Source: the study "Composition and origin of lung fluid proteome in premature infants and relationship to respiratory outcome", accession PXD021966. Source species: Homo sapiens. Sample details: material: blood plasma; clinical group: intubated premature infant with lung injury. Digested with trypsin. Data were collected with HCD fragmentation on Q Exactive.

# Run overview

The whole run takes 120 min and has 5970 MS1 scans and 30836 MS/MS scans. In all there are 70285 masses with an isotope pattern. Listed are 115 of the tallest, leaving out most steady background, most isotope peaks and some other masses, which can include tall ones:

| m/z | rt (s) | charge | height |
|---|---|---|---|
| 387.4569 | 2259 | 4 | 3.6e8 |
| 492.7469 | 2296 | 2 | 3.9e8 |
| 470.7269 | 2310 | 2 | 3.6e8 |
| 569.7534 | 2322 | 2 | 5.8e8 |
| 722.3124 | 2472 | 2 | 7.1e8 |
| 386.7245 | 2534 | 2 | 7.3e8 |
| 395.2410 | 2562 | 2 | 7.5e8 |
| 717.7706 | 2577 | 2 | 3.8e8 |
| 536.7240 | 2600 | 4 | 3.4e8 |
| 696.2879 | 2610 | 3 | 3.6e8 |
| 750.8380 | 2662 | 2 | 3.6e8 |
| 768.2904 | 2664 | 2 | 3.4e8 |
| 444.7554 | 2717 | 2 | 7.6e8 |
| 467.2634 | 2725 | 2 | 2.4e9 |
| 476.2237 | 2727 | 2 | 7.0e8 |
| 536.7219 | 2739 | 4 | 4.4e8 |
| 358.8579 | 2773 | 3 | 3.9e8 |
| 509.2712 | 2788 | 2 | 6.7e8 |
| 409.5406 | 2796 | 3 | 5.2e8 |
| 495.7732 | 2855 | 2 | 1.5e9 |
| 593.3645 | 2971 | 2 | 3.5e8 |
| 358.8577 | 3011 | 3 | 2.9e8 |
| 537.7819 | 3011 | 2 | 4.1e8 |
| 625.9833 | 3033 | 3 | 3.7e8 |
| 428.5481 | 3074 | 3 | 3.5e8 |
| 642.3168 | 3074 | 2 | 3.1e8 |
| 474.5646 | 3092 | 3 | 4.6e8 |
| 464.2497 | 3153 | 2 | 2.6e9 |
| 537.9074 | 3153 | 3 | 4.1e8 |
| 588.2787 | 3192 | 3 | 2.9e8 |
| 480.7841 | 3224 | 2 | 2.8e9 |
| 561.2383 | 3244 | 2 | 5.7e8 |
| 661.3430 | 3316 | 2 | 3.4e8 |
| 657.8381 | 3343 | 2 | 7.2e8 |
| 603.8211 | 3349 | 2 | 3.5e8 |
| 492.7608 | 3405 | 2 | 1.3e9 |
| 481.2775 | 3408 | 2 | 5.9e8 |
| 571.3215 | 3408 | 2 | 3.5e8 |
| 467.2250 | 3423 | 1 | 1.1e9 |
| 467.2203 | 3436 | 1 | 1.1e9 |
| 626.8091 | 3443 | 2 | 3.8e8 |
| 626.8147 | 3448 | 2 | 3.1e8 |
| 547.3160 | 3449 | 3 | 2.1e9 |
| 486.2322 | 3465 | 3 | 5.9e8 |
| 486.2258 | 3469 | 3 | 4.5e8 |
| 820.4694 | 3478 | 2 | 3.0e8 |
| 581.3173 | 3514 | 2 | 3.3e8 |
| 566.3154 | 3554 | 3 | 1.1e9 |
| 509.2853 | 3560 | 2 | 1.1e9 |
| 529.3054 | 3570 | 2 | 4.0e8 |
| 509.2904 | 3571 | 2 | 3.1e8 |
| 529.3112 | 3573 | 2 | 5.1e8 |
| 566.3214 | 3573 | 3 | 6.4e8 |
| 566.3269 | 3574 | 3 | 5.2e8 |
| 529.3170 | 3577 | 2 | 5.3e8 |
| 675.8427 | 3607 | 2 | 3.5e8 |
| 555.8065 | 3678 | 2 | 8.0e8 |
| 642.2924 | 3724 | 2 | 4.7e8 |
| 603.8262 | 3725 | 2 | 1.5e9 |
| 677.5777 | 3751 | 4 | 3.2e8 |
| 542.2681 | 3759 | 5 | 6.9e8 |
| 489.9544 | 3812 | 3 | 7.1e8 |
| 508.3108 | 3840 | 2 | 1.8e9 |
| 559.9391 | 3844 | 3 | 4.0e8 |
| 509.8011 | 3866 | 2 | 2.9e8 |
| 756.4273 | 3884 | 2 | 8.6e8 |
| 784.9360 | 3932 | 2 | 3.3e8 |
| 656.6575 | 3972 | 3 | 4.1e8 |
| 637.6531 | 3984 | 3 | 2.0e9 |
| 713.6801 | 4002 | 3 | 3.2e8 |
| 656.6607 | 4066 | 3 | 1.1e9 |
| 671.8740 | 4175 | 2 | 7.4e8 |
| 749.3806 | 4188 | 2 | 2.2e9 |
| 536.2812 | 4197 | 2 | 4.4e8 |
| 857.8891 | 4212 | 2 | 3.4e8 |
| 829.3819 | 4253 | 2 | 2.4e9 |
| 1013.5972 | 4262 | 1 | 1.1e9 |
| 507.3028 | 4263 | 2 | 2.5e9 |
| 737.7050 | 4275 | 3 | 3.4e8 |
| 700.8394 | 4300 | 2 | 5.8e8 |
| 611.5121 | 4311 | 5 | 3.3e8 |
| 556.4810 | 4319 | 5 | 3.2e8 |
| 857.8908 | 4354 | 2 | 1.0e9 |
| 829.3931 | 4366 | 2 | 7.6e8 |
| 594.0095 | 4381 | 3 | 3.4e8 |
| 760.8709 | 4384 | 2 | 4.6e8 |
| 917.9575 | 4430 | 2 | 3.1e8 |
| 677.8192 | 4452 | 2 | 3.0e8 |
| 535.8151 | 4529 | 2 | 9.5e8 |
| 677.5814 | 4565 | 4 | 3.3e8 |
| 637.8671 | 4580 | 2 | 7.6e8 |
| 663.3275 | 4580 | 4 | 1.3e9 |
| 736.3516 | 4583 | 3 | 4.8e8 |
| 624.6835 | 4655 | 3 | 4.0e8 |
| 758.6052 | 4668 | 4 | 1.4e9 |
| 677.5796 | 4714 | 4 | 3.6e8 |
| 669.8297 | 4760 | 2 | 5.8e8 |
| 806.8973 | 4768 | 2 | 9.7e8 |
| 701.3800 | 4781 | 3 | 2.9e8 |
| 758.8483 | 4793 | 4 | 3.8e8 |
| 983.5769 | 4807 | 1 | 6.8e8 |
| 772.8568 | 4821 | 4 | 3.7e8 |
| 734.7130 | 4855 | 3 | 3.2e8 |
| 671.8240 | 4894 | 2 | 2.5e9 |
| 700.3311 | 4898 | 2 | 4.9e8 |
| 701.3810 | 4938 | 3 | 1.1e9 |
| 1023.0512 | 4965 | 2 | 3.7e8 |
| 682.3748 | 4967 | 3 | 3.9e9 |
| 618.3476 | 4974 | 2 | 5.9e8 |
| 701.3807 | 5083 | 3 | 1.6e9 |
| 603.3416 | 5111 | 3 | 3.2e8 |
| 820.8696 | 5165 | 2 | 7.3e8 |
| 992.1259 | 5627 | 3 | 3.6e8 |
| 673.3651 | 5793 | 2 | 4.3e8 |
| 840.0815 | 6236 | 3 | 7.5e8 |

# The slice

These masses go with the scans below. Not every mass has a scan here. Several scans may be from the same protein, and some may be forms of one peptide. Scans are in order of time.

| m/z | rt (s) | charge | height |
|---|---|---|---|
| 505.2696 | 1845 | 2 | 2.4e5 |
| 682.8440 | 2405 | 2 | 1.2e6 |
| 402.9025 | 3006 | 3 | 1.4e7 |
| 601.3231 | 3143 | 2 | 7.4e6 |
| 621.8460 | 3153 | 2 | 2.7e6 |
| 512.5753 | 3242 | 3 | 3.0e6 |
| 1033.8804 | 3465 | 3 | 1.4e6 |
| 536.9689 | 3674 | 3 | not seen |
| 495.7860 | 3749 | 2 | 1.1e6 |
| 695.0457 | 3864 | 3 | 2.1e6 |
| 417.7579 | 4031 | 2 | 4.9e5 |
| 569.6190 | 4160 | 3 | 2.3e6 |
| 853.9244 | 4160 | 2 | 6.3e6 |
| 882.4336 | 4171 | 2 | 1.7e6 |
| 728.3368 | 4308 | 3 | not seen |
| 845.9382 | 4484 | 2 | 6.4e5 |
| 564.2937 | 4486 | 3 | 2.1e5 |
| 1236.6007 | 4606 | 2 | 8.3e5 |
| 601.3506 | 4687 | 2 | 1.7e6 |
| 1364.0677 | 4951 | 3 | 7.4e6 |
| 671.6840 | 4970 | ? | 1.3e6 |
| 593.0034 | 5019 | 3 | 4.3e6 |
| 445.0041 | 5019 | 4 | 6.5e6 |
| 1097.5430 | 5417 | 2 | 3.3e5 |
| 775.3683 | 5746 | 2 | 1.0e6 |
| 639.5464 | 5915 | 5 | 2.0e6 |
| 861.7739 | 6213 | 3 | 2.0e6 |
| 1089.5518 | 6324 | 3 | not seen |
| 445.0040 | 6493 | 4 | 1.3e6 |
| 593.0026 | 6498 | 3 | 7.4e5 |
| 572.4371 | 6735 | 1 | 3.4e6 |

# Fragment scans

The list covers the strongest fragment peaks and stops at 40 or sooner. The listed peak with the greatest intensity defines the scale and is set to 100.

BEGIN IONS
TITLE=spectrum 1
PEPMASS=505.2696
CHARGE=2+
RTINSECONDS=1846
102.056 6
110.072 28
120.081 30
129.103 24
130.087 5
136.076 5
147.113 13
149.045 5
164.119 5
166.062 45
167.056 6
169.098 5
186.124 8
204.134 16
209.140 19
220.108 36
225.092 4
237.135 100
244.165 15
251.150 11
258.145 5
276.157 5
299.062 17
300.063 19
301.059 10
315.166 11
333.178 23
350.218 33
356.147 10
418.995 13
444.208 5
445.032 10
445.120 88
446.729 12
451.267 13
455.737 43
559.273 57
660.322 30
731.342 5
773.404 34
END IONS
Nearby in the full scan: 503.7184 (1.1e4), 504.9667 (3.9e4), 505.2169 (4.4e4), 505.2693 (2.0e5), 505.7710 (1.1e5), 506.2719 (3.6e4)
Possible sequences:
1. VHLTPEE(cam)K: tentative
2. VHLTPE(cam)EK: doubtful
Source protein: Hemoglobin subunit beta (HBB, P68871) (or a close relative), if the peptide is right
Fragment assignments (first sequence):
102.056  imm. E
110.072  imm. H
129.103  y1-H2O
130.087  y1-NH3
147.113  y1
209.140  a2
237.135  b2
251.150  internal HL
315.166  y2-H2O
333.178  y2
350.218  b3
444.208  y3-H2O
446.729  y7-H2O++
451.267  b4
455.737  y7++
559.273  y4
660.322  y5
773.404  y6

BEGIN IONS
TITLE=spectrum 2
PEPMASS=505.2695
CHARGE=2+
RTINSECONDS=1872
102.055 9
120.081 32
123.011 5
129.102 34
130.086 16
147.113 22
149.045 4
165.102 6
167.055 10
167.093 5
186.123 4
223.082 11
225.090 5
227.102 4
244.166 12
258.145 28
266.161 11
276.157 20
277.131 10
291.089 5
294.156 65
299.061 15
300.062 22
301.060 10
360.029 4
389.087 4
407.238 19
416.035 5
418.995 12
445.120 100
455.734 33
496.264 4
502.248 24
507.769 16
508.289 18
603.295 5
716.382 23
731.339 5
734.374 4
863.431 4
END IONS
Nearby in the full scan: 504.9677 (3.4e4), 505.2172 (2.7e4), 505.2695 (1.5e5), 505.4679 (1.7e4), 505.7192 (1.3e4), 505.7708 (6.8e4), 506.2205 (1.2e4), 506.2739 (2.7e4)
Possible sequences:
1. VH(cam)LTPEEK: leaning
Source protein: Hemoglobin subunit beta (HBB, P68871) (or a close relative), if the peptide is right
Fragment assignments:
102.055  imm. E
129.102  y1-H2O
130.086  y1-NH3
147.113  y1
227.102  internal PE
258.145  y2-H2O
266.161  a2
276.157  y2
294.156  b2
407.238  b3
455.734  y7++
496.264  precursor-H2O++
502.248  y4
508.289  b4
603.295  y5
716.382  y6
734.374  b6
863.431  b7

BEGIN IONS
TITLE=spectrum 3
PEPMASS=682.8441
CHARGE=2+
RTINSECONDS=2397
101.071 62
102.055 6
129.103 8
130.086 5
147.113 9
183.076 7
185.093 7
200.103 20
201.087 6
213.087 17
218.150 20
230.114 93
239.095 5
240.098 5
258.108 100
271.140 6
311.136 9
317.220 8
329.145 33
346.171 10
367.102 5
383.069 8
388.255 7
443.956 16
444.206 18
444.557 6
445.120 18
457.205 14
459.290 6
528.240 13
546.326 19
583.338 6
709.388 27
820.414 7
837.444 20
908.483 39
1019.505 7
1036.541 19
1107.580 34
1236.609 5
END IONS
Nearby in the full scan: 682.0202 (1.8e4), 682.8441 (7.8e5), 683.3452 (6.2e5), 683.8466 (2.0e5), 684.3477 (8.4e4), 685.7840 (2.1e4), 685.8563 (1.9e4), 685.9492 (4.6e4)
Possible sequences:
1. (cam)-AEAQAQYSAAVAK: tentative
2. AE(cam)AQAQYSAAVAK: doubtful
Source protein: Inter-alpha-trypsin inhibitor heavy chain H4 (ITIH4, Q14624), if the peptide is right
Fragment assignments (first sequence):
101.071  a1
102.055  imm. E
129.103  y1-H2O
130.086  y1-NH3
147.113  y1
183.076  internal EA-H2O
200.103  internal AQ
201.087  internal EA
218.150  y2
230.114  a2
240.098  b2-H2O
258.108  b2
271.140  internal AQA
311.136  b3-H2O
317.220  y3
329.145  b3
388.255  y4
457.205  b4
459.290  y5
528.240  b5
546.326  y6
709.388  y7
820.414  y8-NH3
837.444  y8
908.483  y9
1036.541  y10
1107.580  y11

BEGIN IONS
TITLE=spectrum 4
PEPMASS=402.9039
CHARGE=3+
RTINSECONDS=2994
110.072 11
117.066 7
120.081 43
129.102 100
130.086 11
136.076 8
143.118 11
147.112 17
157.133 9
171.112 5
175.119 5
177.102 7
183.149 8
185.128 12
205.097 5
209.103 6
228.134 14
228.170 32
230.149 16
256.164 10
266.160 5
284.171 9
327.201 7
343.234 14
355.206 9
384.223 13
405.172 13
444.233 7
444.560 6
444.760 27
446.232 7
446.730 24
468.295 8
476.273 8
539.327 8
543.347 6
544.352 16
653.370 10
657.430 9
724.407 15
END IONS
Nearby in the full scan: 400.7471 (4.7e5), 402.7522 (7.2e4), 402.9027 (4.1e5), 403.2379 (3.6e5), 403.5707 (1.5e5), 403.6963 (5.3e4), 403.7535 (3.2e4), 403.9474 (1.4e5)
Possible sequences:
1. (cam)-VVAGVANALAHK: leaning
Source protein: Hemoglobin subunit beta (HBB, P68871) (or a close relative), if the peptide is right
Fragment assignments:
110.072  imm. H
129.102  a1
130.086  y1-NH3
143.118  internal VA-CO
147.112  y1
157.133  internal AL-CO
171.112  internal VA
185.128  internal AL
209.103  internal AH
228.134  internal VAG
228.170  a2
256.164  b2
266.160  y2-H2O
284.171  y2
327.201  b3
355.206  y3
384.223  b4
468.295  y4
476.273  y10++
539.327  y5
653.370  y6
724.407  y7

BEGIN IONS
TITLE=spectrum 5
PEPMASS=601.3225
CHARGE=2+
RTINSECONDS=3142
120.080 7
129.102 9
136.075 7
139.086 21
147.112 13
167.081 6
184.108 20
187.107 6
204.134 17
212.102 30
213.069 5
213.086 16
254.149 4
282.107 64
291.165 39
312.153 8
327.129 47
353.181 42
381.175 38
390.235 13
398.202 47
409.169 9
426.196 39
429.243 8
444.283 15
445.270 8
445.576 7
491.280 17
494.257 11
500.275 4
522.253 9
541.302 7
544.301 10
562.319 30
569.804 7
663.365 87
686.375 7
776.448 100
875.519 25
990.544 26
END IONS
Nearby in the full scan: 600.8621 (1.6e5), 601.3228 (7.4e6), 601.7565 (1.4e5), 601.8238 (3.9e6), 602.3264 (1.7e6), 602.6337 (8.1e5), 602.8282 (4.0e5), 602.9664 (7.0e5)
Possible sequences:
1. (cam)-GPDVLTATVSGK: leaning
Source protein: Inter-alpha-trypsin inhibitor heavy chain H4 (ITIH4, Q14624), if the peptide is right
Fragment assignments:
129.102  y1-H2O
147.112  y1
184.108  a2
187.107  y2-NH3
204.134  y2
212.102  b2
213.086  internal PD
291.165  y3
312.153  internal PDV
327.129  b3
390.235  y4
398.202  a4
426.196  b4
491.280  y5
544.301  y11++
562.319  y6
663.365  y7
776.448  y8
875.519  y9
990.544  y10

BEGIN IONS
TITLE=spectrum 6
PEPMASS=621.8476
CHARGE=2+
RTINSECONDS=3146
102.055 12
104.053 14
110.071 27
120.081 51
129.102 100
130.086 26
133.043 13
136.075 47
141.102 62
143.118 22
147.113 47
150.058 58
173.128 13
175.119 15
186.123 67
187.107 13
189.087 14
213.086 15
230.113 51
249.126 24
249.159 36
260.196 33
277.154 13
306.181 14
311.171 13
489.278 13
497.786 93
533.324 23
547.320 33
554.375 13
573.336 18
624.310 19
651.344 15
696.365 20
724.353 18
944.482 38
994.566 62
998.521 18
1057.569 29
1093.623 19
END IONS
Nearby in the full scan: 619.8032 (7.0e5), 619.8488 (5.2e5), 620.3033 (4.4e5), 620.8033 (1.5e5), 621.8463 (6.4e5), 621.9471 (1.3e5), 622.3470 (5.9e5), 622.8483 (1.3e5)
Possible sequences:
1. KGLIAAIC(cam)AGPTA: doubtful
2. KGLPHVIYC(cam)R: doubtful
Source protein: Parkinson disease protein 7 (PARK7, Q99497), if the peptide is right
Fragment assignments (first sequence):
133.043  imm. C(cam)
186.123  b2
554.375  b6
944.482  y10
1057.569  y11

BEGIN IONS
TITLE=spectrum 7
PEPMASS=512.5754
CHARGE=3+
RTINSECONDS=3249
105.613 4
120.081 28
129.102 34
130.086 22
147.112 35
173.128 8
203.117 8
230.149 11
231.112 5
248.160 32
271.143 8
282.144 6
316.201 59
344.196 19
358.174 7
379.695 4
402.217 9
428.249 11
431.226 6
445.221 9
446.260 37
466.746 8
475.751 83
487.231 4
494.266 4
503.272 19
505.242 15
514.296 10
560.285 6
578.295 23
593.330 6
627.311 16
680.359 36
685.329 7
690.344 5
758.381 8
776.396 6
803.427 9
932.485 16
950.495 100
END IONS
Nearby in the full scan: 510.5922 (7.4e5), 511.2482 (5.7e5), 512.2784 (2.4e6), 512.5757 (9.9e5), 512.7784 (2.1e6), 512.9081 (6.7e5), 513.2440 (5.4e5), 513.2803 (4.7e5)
Possible sequences:
1. GTFATLSELH(cam)C(cam)DK: doubtful
2. (cam)-GTFATLSELHC(cam)DK: doubtful
3. GTFATLSE(cam)LHC(cam)DK: doubtful
Source protein: Hemoglobin subunit beta (HBB, P68871) (or a close relative), if the peptide is right
Fragment assignments (first sequence):
120.081  imm. F
129.102  y1-H2O
130.086  y1-NH3
147.112  y1

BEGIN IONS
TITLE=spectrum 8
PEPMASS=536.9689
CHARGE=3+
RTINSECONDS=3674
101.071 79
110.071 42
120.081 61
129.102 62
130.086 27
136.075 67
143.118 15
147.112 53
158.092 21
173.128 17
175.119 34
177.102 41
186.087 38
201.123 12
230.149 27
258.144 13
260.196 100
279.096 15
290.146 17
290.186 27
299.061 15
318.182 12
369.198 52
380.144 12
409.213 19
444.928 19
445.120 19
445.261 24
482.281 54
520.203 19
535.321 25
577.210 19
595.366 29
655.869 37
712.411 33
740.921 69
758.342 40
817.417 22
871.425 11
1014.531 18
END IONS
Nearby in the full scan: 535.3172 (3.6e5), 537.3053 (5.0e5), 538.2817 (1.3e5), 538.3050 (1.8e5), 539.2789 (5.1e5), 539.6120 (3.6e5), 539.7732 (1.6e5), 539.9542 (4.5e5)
Possible sequences:
1. (cam)-AGLLRPDYALLGHR: fairly confident
Source protein: N-acetylmuramoyl-L-alanine amidase (PGLYRP2, Q96PD5)
Fragment assignments:
101.071  a1
110.071  imm. H
136.075  imm. Y
158.092  a2
175.119  y1
186.087  b2
279.096  internal DY
369.198  y3
482.281  y4
595.366  y5
655.869  y11++
712.411  y12++
740.921  y13++
1014.531  b9

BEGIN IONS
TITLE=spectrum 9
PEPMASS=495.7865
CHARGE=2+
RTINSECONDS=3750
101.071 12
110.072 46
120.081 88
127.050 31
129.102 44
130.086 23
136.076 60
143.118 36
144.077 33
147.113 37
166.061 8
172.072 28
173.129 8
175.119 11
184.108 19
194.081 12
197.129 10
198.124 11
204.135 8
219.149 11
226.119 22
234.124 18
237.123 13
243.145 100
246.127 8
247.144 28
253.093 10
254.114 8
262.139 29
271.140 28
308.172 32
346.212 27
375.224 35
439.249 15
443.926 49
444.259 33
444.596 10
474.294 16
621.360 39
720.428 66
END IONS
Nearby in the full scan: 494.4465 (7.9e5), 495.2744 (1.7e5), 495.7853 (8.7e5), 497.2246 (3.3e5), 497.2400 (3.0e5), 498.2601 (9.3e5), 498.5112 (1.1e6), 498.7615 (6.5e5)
Possible sequences:
1. (cam)-NVVFVIDK: fairly confident
Source protein: Inter-alpha-trypsin inhibitor heavy chain H4 (ITIH4, Q14624)
Fragment assignments:
120.081  imm. F
129.102  y1-H2O
130.086  y1-NH3
144.077  a1
147.113  y1
172.072  b1
219.149  internal VF-CO
243.145  a2
247.144  internal VF
254.114  b2-NH3
262.139  y2
271.140  b2
346.212  internal VVF
375.224  y3
474.294  y4
621.360  y5
720.428  y6

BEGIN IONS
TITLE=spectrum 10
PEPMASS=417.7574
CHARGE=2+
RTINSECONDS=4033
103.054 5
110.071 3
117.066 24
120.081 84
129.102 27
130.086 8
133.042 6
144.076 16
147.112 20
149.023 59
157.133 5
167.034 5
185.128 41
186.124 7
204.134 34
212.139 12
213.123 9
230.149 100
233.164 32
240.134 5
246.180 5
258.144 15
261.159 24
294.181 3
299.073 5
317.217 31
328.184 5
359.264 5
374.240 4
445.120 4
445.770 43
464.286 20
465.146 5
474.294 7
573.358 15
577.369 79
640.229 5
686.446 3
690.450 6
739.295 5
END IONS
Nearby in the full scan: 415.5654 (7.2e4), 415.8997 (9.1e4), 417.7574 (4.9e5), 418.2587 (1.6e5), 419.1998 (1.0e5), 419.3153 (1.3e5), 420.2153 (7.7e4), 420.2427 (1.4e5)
Possible sequences:
1. KELLGFK: tentative
2. KEIIGFK: tentative
Source protein: Mast cell-expressed membrane protein 1 (MCEMP1, Q8IX19) (or a close relative)
Fragment assignments (first sequence):
120.081  imm. F
129.102  y1-H2O
130.086  y1-NH3
147.112  y1
230.149  a2
240.134  b2-H2O
258.144  b2
294.181  y2
464.286  y4
577.369  y5

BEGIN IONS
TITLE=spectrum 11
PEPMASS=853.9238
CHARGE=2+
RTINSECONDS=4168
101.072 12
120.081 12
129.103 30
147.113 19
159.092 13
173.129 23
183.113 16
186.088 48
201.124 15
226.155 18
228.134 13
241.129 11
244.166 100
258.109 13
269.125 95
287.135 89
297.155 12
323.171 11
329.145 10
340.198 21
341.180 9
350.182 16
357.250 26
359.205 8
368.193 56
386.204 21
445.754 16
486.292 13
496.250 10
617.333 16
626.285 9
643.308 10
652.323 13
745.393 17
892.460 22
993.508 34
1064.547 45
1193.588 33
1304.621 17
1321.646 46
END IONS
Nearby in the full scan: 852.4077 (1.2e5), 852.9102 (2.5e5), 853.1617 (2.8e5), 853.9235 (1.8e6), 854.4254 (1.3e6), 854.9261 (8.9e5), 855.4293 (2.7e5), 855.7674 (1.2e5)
Possible sequences:
1. ANTVQEATFQMELPK: confident
Source protein: Inter-alpha-trypsin inhibitor heavy chain H4 (ITIH4, Q14624)
Fragment assignments:
101.072  imm. Q
120.081  imm. F
129.103  y1-H2O
147.113  y1
173.129  internal TV-CO
183.113  internal TV-H2O
186.088  b2
201.124  internal TV
226.155  y2-H2O
228.134  internal VQ
244.166  y2
258.109  internal QE
269.125  b3-H2O
287.135  b3
329.145  internal QEA
357.250  y3
368.193  b4-H2O
386.204  b4
486.292  y4
496.250  b5-H2O
617.333  y5
626.285  b6-NH3
643.308  b6
652.323  y11-H2O++
745.393  y6
892.460  y7
993.508  y8
1064.547  y9
1193.588  y10
1304.621  y11-NH3
1321.646  y11

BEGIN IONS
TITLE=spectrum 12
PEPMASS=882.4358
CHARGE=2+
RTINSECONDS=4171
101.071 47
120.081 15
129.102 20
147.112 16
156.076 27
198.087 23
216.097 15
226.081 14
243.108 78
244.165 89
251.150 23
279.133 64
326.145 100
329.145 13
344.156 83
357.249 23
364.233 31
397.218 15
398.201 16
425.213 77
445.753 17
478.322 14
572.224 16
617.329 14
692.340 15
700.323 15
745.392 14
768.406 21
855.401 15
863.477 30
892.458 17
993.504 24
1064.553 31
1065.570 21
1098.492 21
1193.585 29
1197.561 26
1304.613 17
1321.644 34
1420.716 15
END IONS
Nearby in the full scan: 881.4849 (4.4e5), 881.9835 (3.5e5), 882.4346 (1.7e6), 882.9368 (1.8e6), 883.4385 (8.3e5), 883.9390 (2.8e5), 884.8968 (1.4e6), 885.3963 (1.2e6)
Compared with scan 11, this peptide measures about 57.02 Da heavier. The peaks in common include scan 11's y2, y3, y5, y6, y7, y8, y10 and y11. Shifted by that mass: that scan's b2 to 243.108, b3 to 344.156, b6 to 700.323.
Possible sequences:
1. (cam)-ANTVQEATFQMELPK: leaning
Source protein: Inter-alpha-trypsin inhibitor heavy chain H4 (ITIH4, Q14624), if the peptide is right
Fragment assignments:
101.071  a1
120.081  imm. F
129.102  y1-H2O
147.112  y1
198.087  internal NT-H2O
216.097  internal NT
226.081  b2-NH3
243.108  b2
244.165  y2
326.145  b3-H2O
329.145  internal QEA
344.156  b3
357.249  y3
425.213  b4-H2O
617.329  y5
700.323  b6
745.392  y6
892.458  y7
993.504  y8
1193.585  y10
1304.613  y11-NH3
1321.644  y11
1420.716  y12

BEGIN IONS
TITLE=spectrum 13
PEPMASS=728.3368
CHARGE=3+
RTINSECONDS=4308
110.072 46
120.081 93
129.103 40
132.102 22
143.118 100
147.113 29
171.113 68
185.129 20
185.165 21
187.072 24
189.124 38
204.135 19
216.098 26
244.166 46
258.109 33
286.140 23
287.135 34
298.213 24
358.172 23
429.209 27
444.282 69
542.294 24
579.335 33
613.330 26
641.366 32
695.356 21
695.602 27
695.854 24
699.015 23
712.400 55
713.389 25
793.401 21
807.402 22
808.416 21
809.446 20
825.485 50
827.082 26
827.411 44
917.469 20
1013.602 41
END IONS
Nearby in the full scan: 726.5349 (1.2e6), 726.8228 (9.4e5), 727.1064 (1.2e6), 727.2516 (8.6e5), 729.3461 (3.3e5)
Possible sequences: no reliable match

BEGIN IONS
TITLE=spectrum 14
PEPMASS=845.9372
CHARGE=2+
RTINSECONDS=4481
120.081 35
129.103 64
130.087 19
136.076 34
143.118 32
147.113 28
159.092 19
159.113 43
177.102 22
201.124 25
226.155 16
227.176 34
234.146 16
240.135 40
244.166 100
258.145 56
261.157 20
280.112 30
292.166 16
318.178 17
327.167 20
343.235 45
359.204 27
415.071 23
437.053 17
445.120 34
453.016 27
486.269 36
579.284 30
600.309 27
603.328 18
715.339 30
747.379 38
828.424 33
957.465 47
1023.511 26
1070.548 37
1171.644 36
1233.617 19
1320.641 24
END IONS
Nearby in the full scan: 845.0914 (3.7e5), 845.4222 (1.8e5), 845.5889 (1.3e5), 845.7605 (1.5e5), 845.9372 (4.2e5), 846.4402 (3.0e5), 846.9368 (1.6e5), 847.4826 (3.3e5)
Possible sequences:
1. ISGLSYLELDNPAGNK: confident
Source protein: Complement component C7 (C7, P10643)
Fragment assignments:
129.103  y1-H2O
130.087  y1-NH3
136.076  imm. Y
147.113  y1
201.124  b2
240.135  b3-H2O
258.145  b3
261.157  y2
318.178  y3
486.269  y5
600.309  y6
715.339  y7
828.424  y8
957.465  y9
1070.548  y10
1233.617  y11
1320.641  y12

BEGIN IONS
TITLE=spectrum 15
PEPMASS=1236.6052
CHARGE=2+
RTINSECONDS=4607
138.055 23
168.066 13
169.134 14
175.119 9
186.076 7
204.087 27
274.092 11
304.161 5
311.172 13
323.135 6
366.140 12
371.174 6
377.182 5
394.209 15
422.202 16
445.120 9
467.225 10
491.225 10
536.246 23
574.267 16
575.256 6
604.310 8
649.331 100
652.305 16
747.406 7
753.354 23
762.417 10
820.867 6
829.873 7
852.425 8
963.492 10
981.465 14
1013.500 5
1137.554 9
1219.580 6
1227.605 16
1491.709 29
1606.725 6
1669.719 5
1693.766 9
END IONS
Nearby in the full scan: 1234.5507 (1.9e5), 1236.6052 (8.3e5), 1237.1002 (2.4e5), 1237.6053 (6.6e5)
Possible sequences:
1. (cam)-QGPVNLLSDPEQGVEVTGQYER: doubtful
Source protein: Inter-alpha-trypsin inhibitor heavy chain H4 (ITIH4, Q14624), if the peptide is right
Fragment assignments:
175.119  y1
304.161  y2
311.172  internal PVN
323.135  b3-NH3
422.202  b4-NH3
467.225  y3
536.246  b5-NH3
649.331  b6-NH3
652.305  y5
753.354  y6
762.417  b7-NH3
852.425  y7
963.492  b9-H2O
981.465  y8
1137.554  y10
1227.605  precursor-H2O++
1491.709  y13
1606.725  y14
1693.766  y15

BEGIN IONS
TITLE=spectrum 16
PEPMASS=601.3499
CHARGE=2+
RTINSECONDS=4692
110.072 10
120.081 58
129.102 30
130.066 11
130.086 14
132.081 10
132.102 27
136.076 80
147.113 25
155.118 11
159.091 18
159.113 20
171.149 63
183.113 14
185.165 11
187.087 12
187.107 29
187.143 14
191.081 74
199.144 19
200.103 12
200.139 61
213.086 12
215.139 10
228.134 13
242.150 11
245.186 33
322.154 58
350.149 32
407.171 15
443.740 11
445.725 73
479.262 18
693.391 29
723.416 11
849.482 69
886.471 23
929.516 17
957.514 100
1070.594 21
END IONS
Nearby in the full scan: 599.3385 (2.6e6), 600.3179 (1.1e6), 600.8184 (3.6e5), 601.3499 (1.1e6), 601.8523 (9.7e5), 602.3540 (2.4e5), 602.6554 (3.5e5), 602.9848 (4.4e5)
Possible sequences:
1. AGLLRPDYALL: confident
Source protein: N-acetylmuramoyl-L-alanine amidase (PGLYRP2, Q96PD5)
Fragment assignments:
132.102  y1
136.076  imm. Y
242.150  b3
245.186  y2
443.740  b8++
479.262  b9++
723.416  b7
886.471  b8
929.516  a9
957.514  b9
1070.594  b10

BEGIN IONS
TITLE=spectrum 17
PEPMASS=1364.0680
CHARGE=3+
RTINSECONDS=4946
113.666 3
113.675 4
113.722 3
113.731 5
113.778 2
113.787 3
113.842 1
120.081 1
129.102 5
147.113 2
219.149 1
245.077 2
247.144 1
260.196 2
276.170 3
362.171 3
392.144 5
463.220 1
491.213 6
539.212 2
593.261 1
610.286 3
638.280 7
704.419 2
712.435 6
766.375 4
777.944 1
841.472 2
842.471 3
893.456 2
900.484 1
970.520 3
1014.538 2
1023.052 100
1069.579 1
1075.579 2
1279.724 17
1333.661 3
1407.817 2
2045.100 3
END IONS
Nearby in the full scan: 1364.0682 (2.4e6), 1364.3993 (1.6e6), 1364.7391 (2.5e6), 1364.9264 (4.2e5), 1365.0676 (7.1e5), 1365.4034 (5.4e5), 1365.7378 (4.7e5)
Possible sequences: no reliable match

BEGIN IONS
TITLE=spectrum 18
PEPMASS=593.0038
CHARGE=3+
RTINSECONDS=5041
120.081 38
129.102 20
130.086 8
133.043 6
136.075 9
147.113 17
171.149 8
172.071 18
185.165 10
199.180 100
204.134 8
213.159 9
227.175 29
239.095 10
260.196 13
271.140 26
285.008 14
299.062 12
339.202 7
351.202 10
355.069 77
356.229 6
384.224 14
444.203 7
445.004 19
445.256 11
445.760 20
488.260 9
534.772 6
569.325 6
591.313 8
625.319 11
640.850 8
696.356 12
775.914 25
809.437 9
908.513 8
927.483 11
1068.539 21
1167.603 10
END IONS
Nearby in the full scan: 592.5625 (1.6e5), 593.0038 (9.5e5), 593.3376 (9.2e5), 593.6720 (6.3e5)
Possible sequences:
1. LLGNVLVC(cam)VLAHHFGK: confident
Source protein: Hemoglobin subunit beta (HBB, P68871) (or a close relative)
Fragment assignments:
120.081  imm. F
129.102  y1-H2O
130.086  y1-NH3
133.043  imm. C(cam)
147.113  y1
172.071  internal GN
185.165  internal VL-CO
199.180  a2
204.134  y2
213.159  internal VL
227.175  b2
271.140  internal GNV
351.202  y3
384.224  internal LGNV
488.260  y4
534.772  y9++
625.319  y5
640.850  y11++
696.356  y6
775.914  y14++
809.437  y7
908.513  y8
1068.539  y9
1167.603  y10

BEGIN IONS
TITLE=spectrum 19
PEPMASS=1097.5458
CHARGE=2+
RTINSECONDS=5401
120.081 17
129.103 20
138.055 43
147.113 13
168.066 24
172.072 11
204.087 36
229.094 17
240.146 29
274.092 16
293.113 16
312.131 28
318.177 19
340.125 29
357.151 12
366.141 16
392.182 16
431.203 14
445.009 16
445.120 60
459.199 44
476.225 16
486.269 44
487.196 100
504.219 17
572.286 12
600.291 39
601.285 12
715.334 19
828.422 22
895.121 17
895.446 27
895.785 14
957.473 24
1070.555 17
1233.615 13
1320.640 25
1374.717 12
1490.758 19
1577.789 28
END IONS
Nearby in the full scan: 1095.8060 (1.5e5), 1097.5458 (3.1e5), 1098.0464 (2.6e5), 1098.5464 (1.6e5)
Possible sequences:
1. (cam)-GGGAGFISGLSYLELDNPAGNK: tentative
Source protein: Complement component C7 (C7, P10643), if the peptide is right
Fragment assignments:
120.081  imm. F
129.103  y1-H2O
147.113  y1
172.072  b2
229.094  b3
318.177  y3
357.151  b5
476.225  a6
486.269  y5
504.219  b6
715.334  y7
828.422  y8
957.473  y9
1070.555  y10
1233.615  y11
1320.640  y12
1490.758  y14
1577.789  y15

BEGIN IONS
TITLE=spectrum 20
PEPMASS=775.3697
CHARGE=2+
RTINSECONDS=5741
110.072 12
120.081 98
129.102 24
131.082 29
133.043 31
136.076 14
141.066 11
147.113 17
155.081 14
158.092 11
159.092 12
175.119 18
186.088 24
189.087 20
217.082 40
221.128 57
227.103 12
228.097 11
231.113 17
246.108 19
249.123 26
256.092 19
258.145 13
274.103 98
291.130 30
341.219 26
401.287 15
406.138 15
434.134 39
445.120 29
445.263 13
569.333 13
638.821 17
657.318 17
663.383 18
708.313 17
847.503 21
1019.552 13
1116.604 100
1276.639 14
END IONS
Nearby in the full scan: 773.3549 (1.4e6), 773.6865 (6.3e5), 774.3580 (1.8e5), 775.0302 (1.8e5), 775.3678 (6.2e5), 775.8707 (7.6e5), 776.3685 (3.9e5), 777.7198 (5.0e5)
Possible sequences:
1. (cam)-TDC(cam)PGDALFDLLR: leaning
Source protein: N-acetylmuramoyl-L-alanine amidase (PGLYRP2, Q96PD5), if the peptide is right
Fragment assignments:
120.081  imm. F
131.082  a1
133.043  imm. C(cam)
155.081  internal PG
158.092  y1-NH3
175.119  y1
246.108  a2
256.092  b2-H2O
274.103  b2
401.287  y3
406.138  a3
434.134  b3
638.821  y11++
663.383  y5
847.503  y7
1019.552  y9
1116.604  y10
1276.639  y11

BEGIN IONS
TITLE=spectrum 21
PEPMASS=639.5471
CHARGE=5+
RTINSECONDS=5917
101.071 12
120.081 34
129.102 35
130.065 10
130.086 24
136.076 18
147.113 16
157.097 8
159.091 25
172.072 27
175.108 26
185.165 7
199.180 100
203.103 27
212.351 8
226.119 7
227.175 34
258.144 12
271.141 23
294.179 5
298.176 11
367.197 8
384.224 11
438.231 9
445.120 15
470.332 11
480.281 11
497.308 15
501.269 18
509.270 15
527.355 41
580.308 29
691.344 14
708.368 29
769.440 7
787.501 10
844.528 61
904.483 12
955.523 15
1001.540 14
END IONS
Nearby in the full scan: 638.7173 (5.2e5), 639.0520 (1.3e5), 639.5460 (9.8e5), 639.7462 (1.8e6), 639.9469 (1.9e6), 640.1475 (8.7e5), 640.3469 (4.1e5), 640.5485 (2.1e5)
Possible sequences: no peptide assigned

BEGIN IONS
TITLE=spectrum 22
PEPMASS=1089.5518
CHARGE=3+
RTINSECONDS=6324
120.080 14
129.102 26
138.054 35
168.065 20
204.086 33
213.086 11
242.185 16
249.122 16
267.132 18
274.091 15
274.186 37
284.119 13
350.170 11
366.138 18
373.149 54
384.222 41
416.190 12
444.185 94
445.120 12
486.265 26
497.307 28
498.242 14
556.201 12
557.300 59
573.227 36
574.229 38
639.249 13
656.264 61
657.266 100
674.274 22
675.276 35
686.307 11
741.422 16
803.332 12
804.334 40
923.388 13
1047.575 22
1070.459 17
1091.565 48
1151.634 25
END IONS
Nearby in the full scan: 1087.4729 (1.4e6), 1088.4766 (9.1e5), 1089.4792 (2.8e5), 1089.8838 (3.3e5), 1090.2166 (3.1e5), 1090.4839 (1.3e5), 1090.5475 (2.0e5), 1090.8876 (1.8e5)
Possible sequences:
1. (cam)-VINLPLDSMAAPWETGDTFPDVVAIAPDVR: tentative
Source protein: N-acetylmuramoyl-L-alanine amidase (PGLYRP2, Q96PD5), if the peptide is right
Fragment assignments:
120.080  imm. F
129.102  a1
242.185  a2
274.186  y2
384.222  b3
486.265  y4
497.307  b4
557.300  y5
741.422  y7
1151.634  y11

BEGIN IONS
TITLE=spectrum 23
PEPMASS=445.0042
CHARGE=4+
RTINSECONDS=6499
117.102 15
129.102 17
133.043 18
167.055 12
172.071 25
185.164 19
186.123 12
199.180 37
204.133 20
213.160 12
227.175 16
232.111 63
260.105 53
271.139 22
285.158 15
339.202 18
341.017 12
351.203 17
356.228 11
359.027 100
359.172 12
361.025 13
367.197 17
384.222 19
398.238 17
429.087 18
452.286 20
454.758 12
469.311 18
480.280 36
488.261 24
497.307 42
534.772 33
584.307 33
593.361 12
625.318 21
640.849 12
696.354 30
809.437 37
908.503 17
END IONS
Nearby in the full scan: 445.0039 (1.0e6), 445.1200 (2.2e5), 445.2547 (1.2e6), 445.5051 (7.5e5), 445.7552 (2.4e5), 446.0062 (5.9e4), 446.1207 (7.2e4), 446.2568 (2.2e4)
The same neutral mass as scan 18, at another charge, but 24 min later. Recurring here: scan 18's y3, y4, y5, y6, y7, y8, y9++ and y11++.
Possible sequences:
1. LLGNVLVC(cam)VLAHHFGK: confident
Source protein: Hemoglobin subunit beta (HBB, P68871) (or a close relative)
Fragment assignments:
129.102  y1-H2O
133.043  imm. C(cam)
172.071  internal GN
185.164  internal VL-CO
186.123  y2-H2O
199.180  a2
204.133  y2
213.160  internal VL
227.175  b2
232.111  internal VC(cam)-CO
260.105  internal VC(cam)
271.139  internal GNV
351.203  y3
359.172  internal VC(cam)V
384.222  internal LGNV
398.238  b4
454.758  y8++
469.311  a5
480.280  b5-NH3
488.261  y4
497.307  b5
534.772  y9++
584.307  y10++
593.361  b6-NH3
625.318  y5
640.849  y11++
696.354  y6
809.437  y7
908.503  y8

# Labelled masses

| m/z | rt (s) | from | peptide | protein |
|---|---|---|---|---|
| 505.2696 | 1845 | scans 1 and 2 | VH(cam)LTPEEK (uncertain) | HBB (or a close relative), if the peptide is right |
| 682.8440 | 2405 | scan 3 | (cam)-AEAQAQYSAAVAK (uncertain) | ITIH4, if the peptide is right |
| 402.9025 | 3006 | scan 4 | (cam)-VVAGVANALAHK (uncertain) | HBB (or a close relative), if the peptide is right |
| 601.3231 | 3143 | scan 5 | (cam)-GPDVLTATVSGK (uncertain) | ITIH4, if the peptide is right |
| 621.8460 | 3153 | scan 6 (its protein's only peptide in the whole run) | KGLIAAIC(cam)AGPTA (only a guess) | PARK7, if the peptide is right (rests on one peptide) |
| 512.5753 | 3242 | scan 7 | GTFATLSELH(cam)C(cam)DK (only a guess) | HBB (or a close relative), if the peptide is right |
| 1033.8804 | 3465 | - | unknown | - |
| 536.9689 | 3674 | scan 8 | (cam)-AGLLRPDYALLGHR | PGLYRP2 |
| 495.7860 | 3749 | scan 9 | (cam)-NVVFVIDK | ITIH4 |
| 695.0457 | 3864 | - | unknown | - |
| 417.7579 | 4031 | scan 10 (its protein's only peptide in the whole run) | KELLGFK (I or L uncertain) | MCEMP1 (or a close relative) (rests on one peptide) |
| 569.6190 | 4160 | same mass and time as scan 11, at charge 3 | ANTVQEATFQMELPK | ITIH4 |
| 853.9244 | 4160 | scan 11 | ANTVQEATFQMELPK | ITIH4 |
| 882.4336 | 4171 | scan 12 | (cam)-ANTVQEATFQMELPK (uncertain) | ITIH4, if the peptide is right |
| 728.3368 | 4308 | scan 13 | unknown | - |
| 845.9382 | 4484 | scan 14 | ISGLSYLELDNPAGNK | C7 |
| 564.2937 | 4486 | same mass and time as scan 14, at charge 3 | ISGLSYLELDNPAGNK | C7 |
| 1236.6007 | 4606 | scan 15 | (cam)-QGPVNLLSDPEQGVEVTGQYER (only a guess) | ITIH4, if the peptide is right |
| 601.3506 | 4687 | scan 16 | AGLLRPDYALL | PGLYRP2 |
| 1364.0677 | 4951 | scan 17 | unknown | - |
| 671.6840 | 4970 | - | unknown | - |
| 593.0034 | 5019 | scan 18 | LLGNVLVC(cam)VLAHHFGK | HBB (or a close relative) |
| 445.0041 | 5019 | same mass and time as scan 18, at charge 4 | LLGNVLVC(cam)VLAHHFGK | HBB (or a close relative) |
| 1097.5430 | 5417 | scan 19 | (cam)-GGGAGFISGLSYLELDNPAGNK (only a guess) | C7, if the peptide is right |
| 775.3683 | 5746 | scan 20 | (cam)-TDC(cam)PGDALFDLLR (uncertain) | PGLYRP2, if the peptide is right |
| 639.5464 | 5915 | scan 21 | unknown | - |
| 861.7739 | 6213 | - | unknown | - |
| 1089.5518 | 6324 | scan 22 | (cam)-VINLPLDSMAAPWETGDTFPDVVAIAPDVR (only a guess) | PGLYRP2, if the peptide is right |
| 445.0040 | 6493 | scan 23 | LLGNVLVC(cam)VLAHHFGK | HBB (or a close relative) |
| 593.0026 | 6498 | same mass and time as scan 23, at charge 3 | LLGNVLVC(cam)VLAHHFGK | HBB (or a close relative) |
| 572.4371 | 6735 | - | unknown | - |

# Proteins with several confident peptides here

- Scans 8 and 16: 2 peptides of N-acetylmuramoyl-L-alanine amidase (PGLYRP2, Q96PD5). These scans cover residues 510-523 of its 576 residues. Scans 20 and 22 may belong here too.
- Scans 9 and 11: 2 peptides of Inter-alpha-trypsin inhibitor heavy chain H4 (ITIH4, Q14624). These scans cover residues 61-75 and 274-281 of its 930 residues. Scans 3, 5, 12 and 15 may belong here too.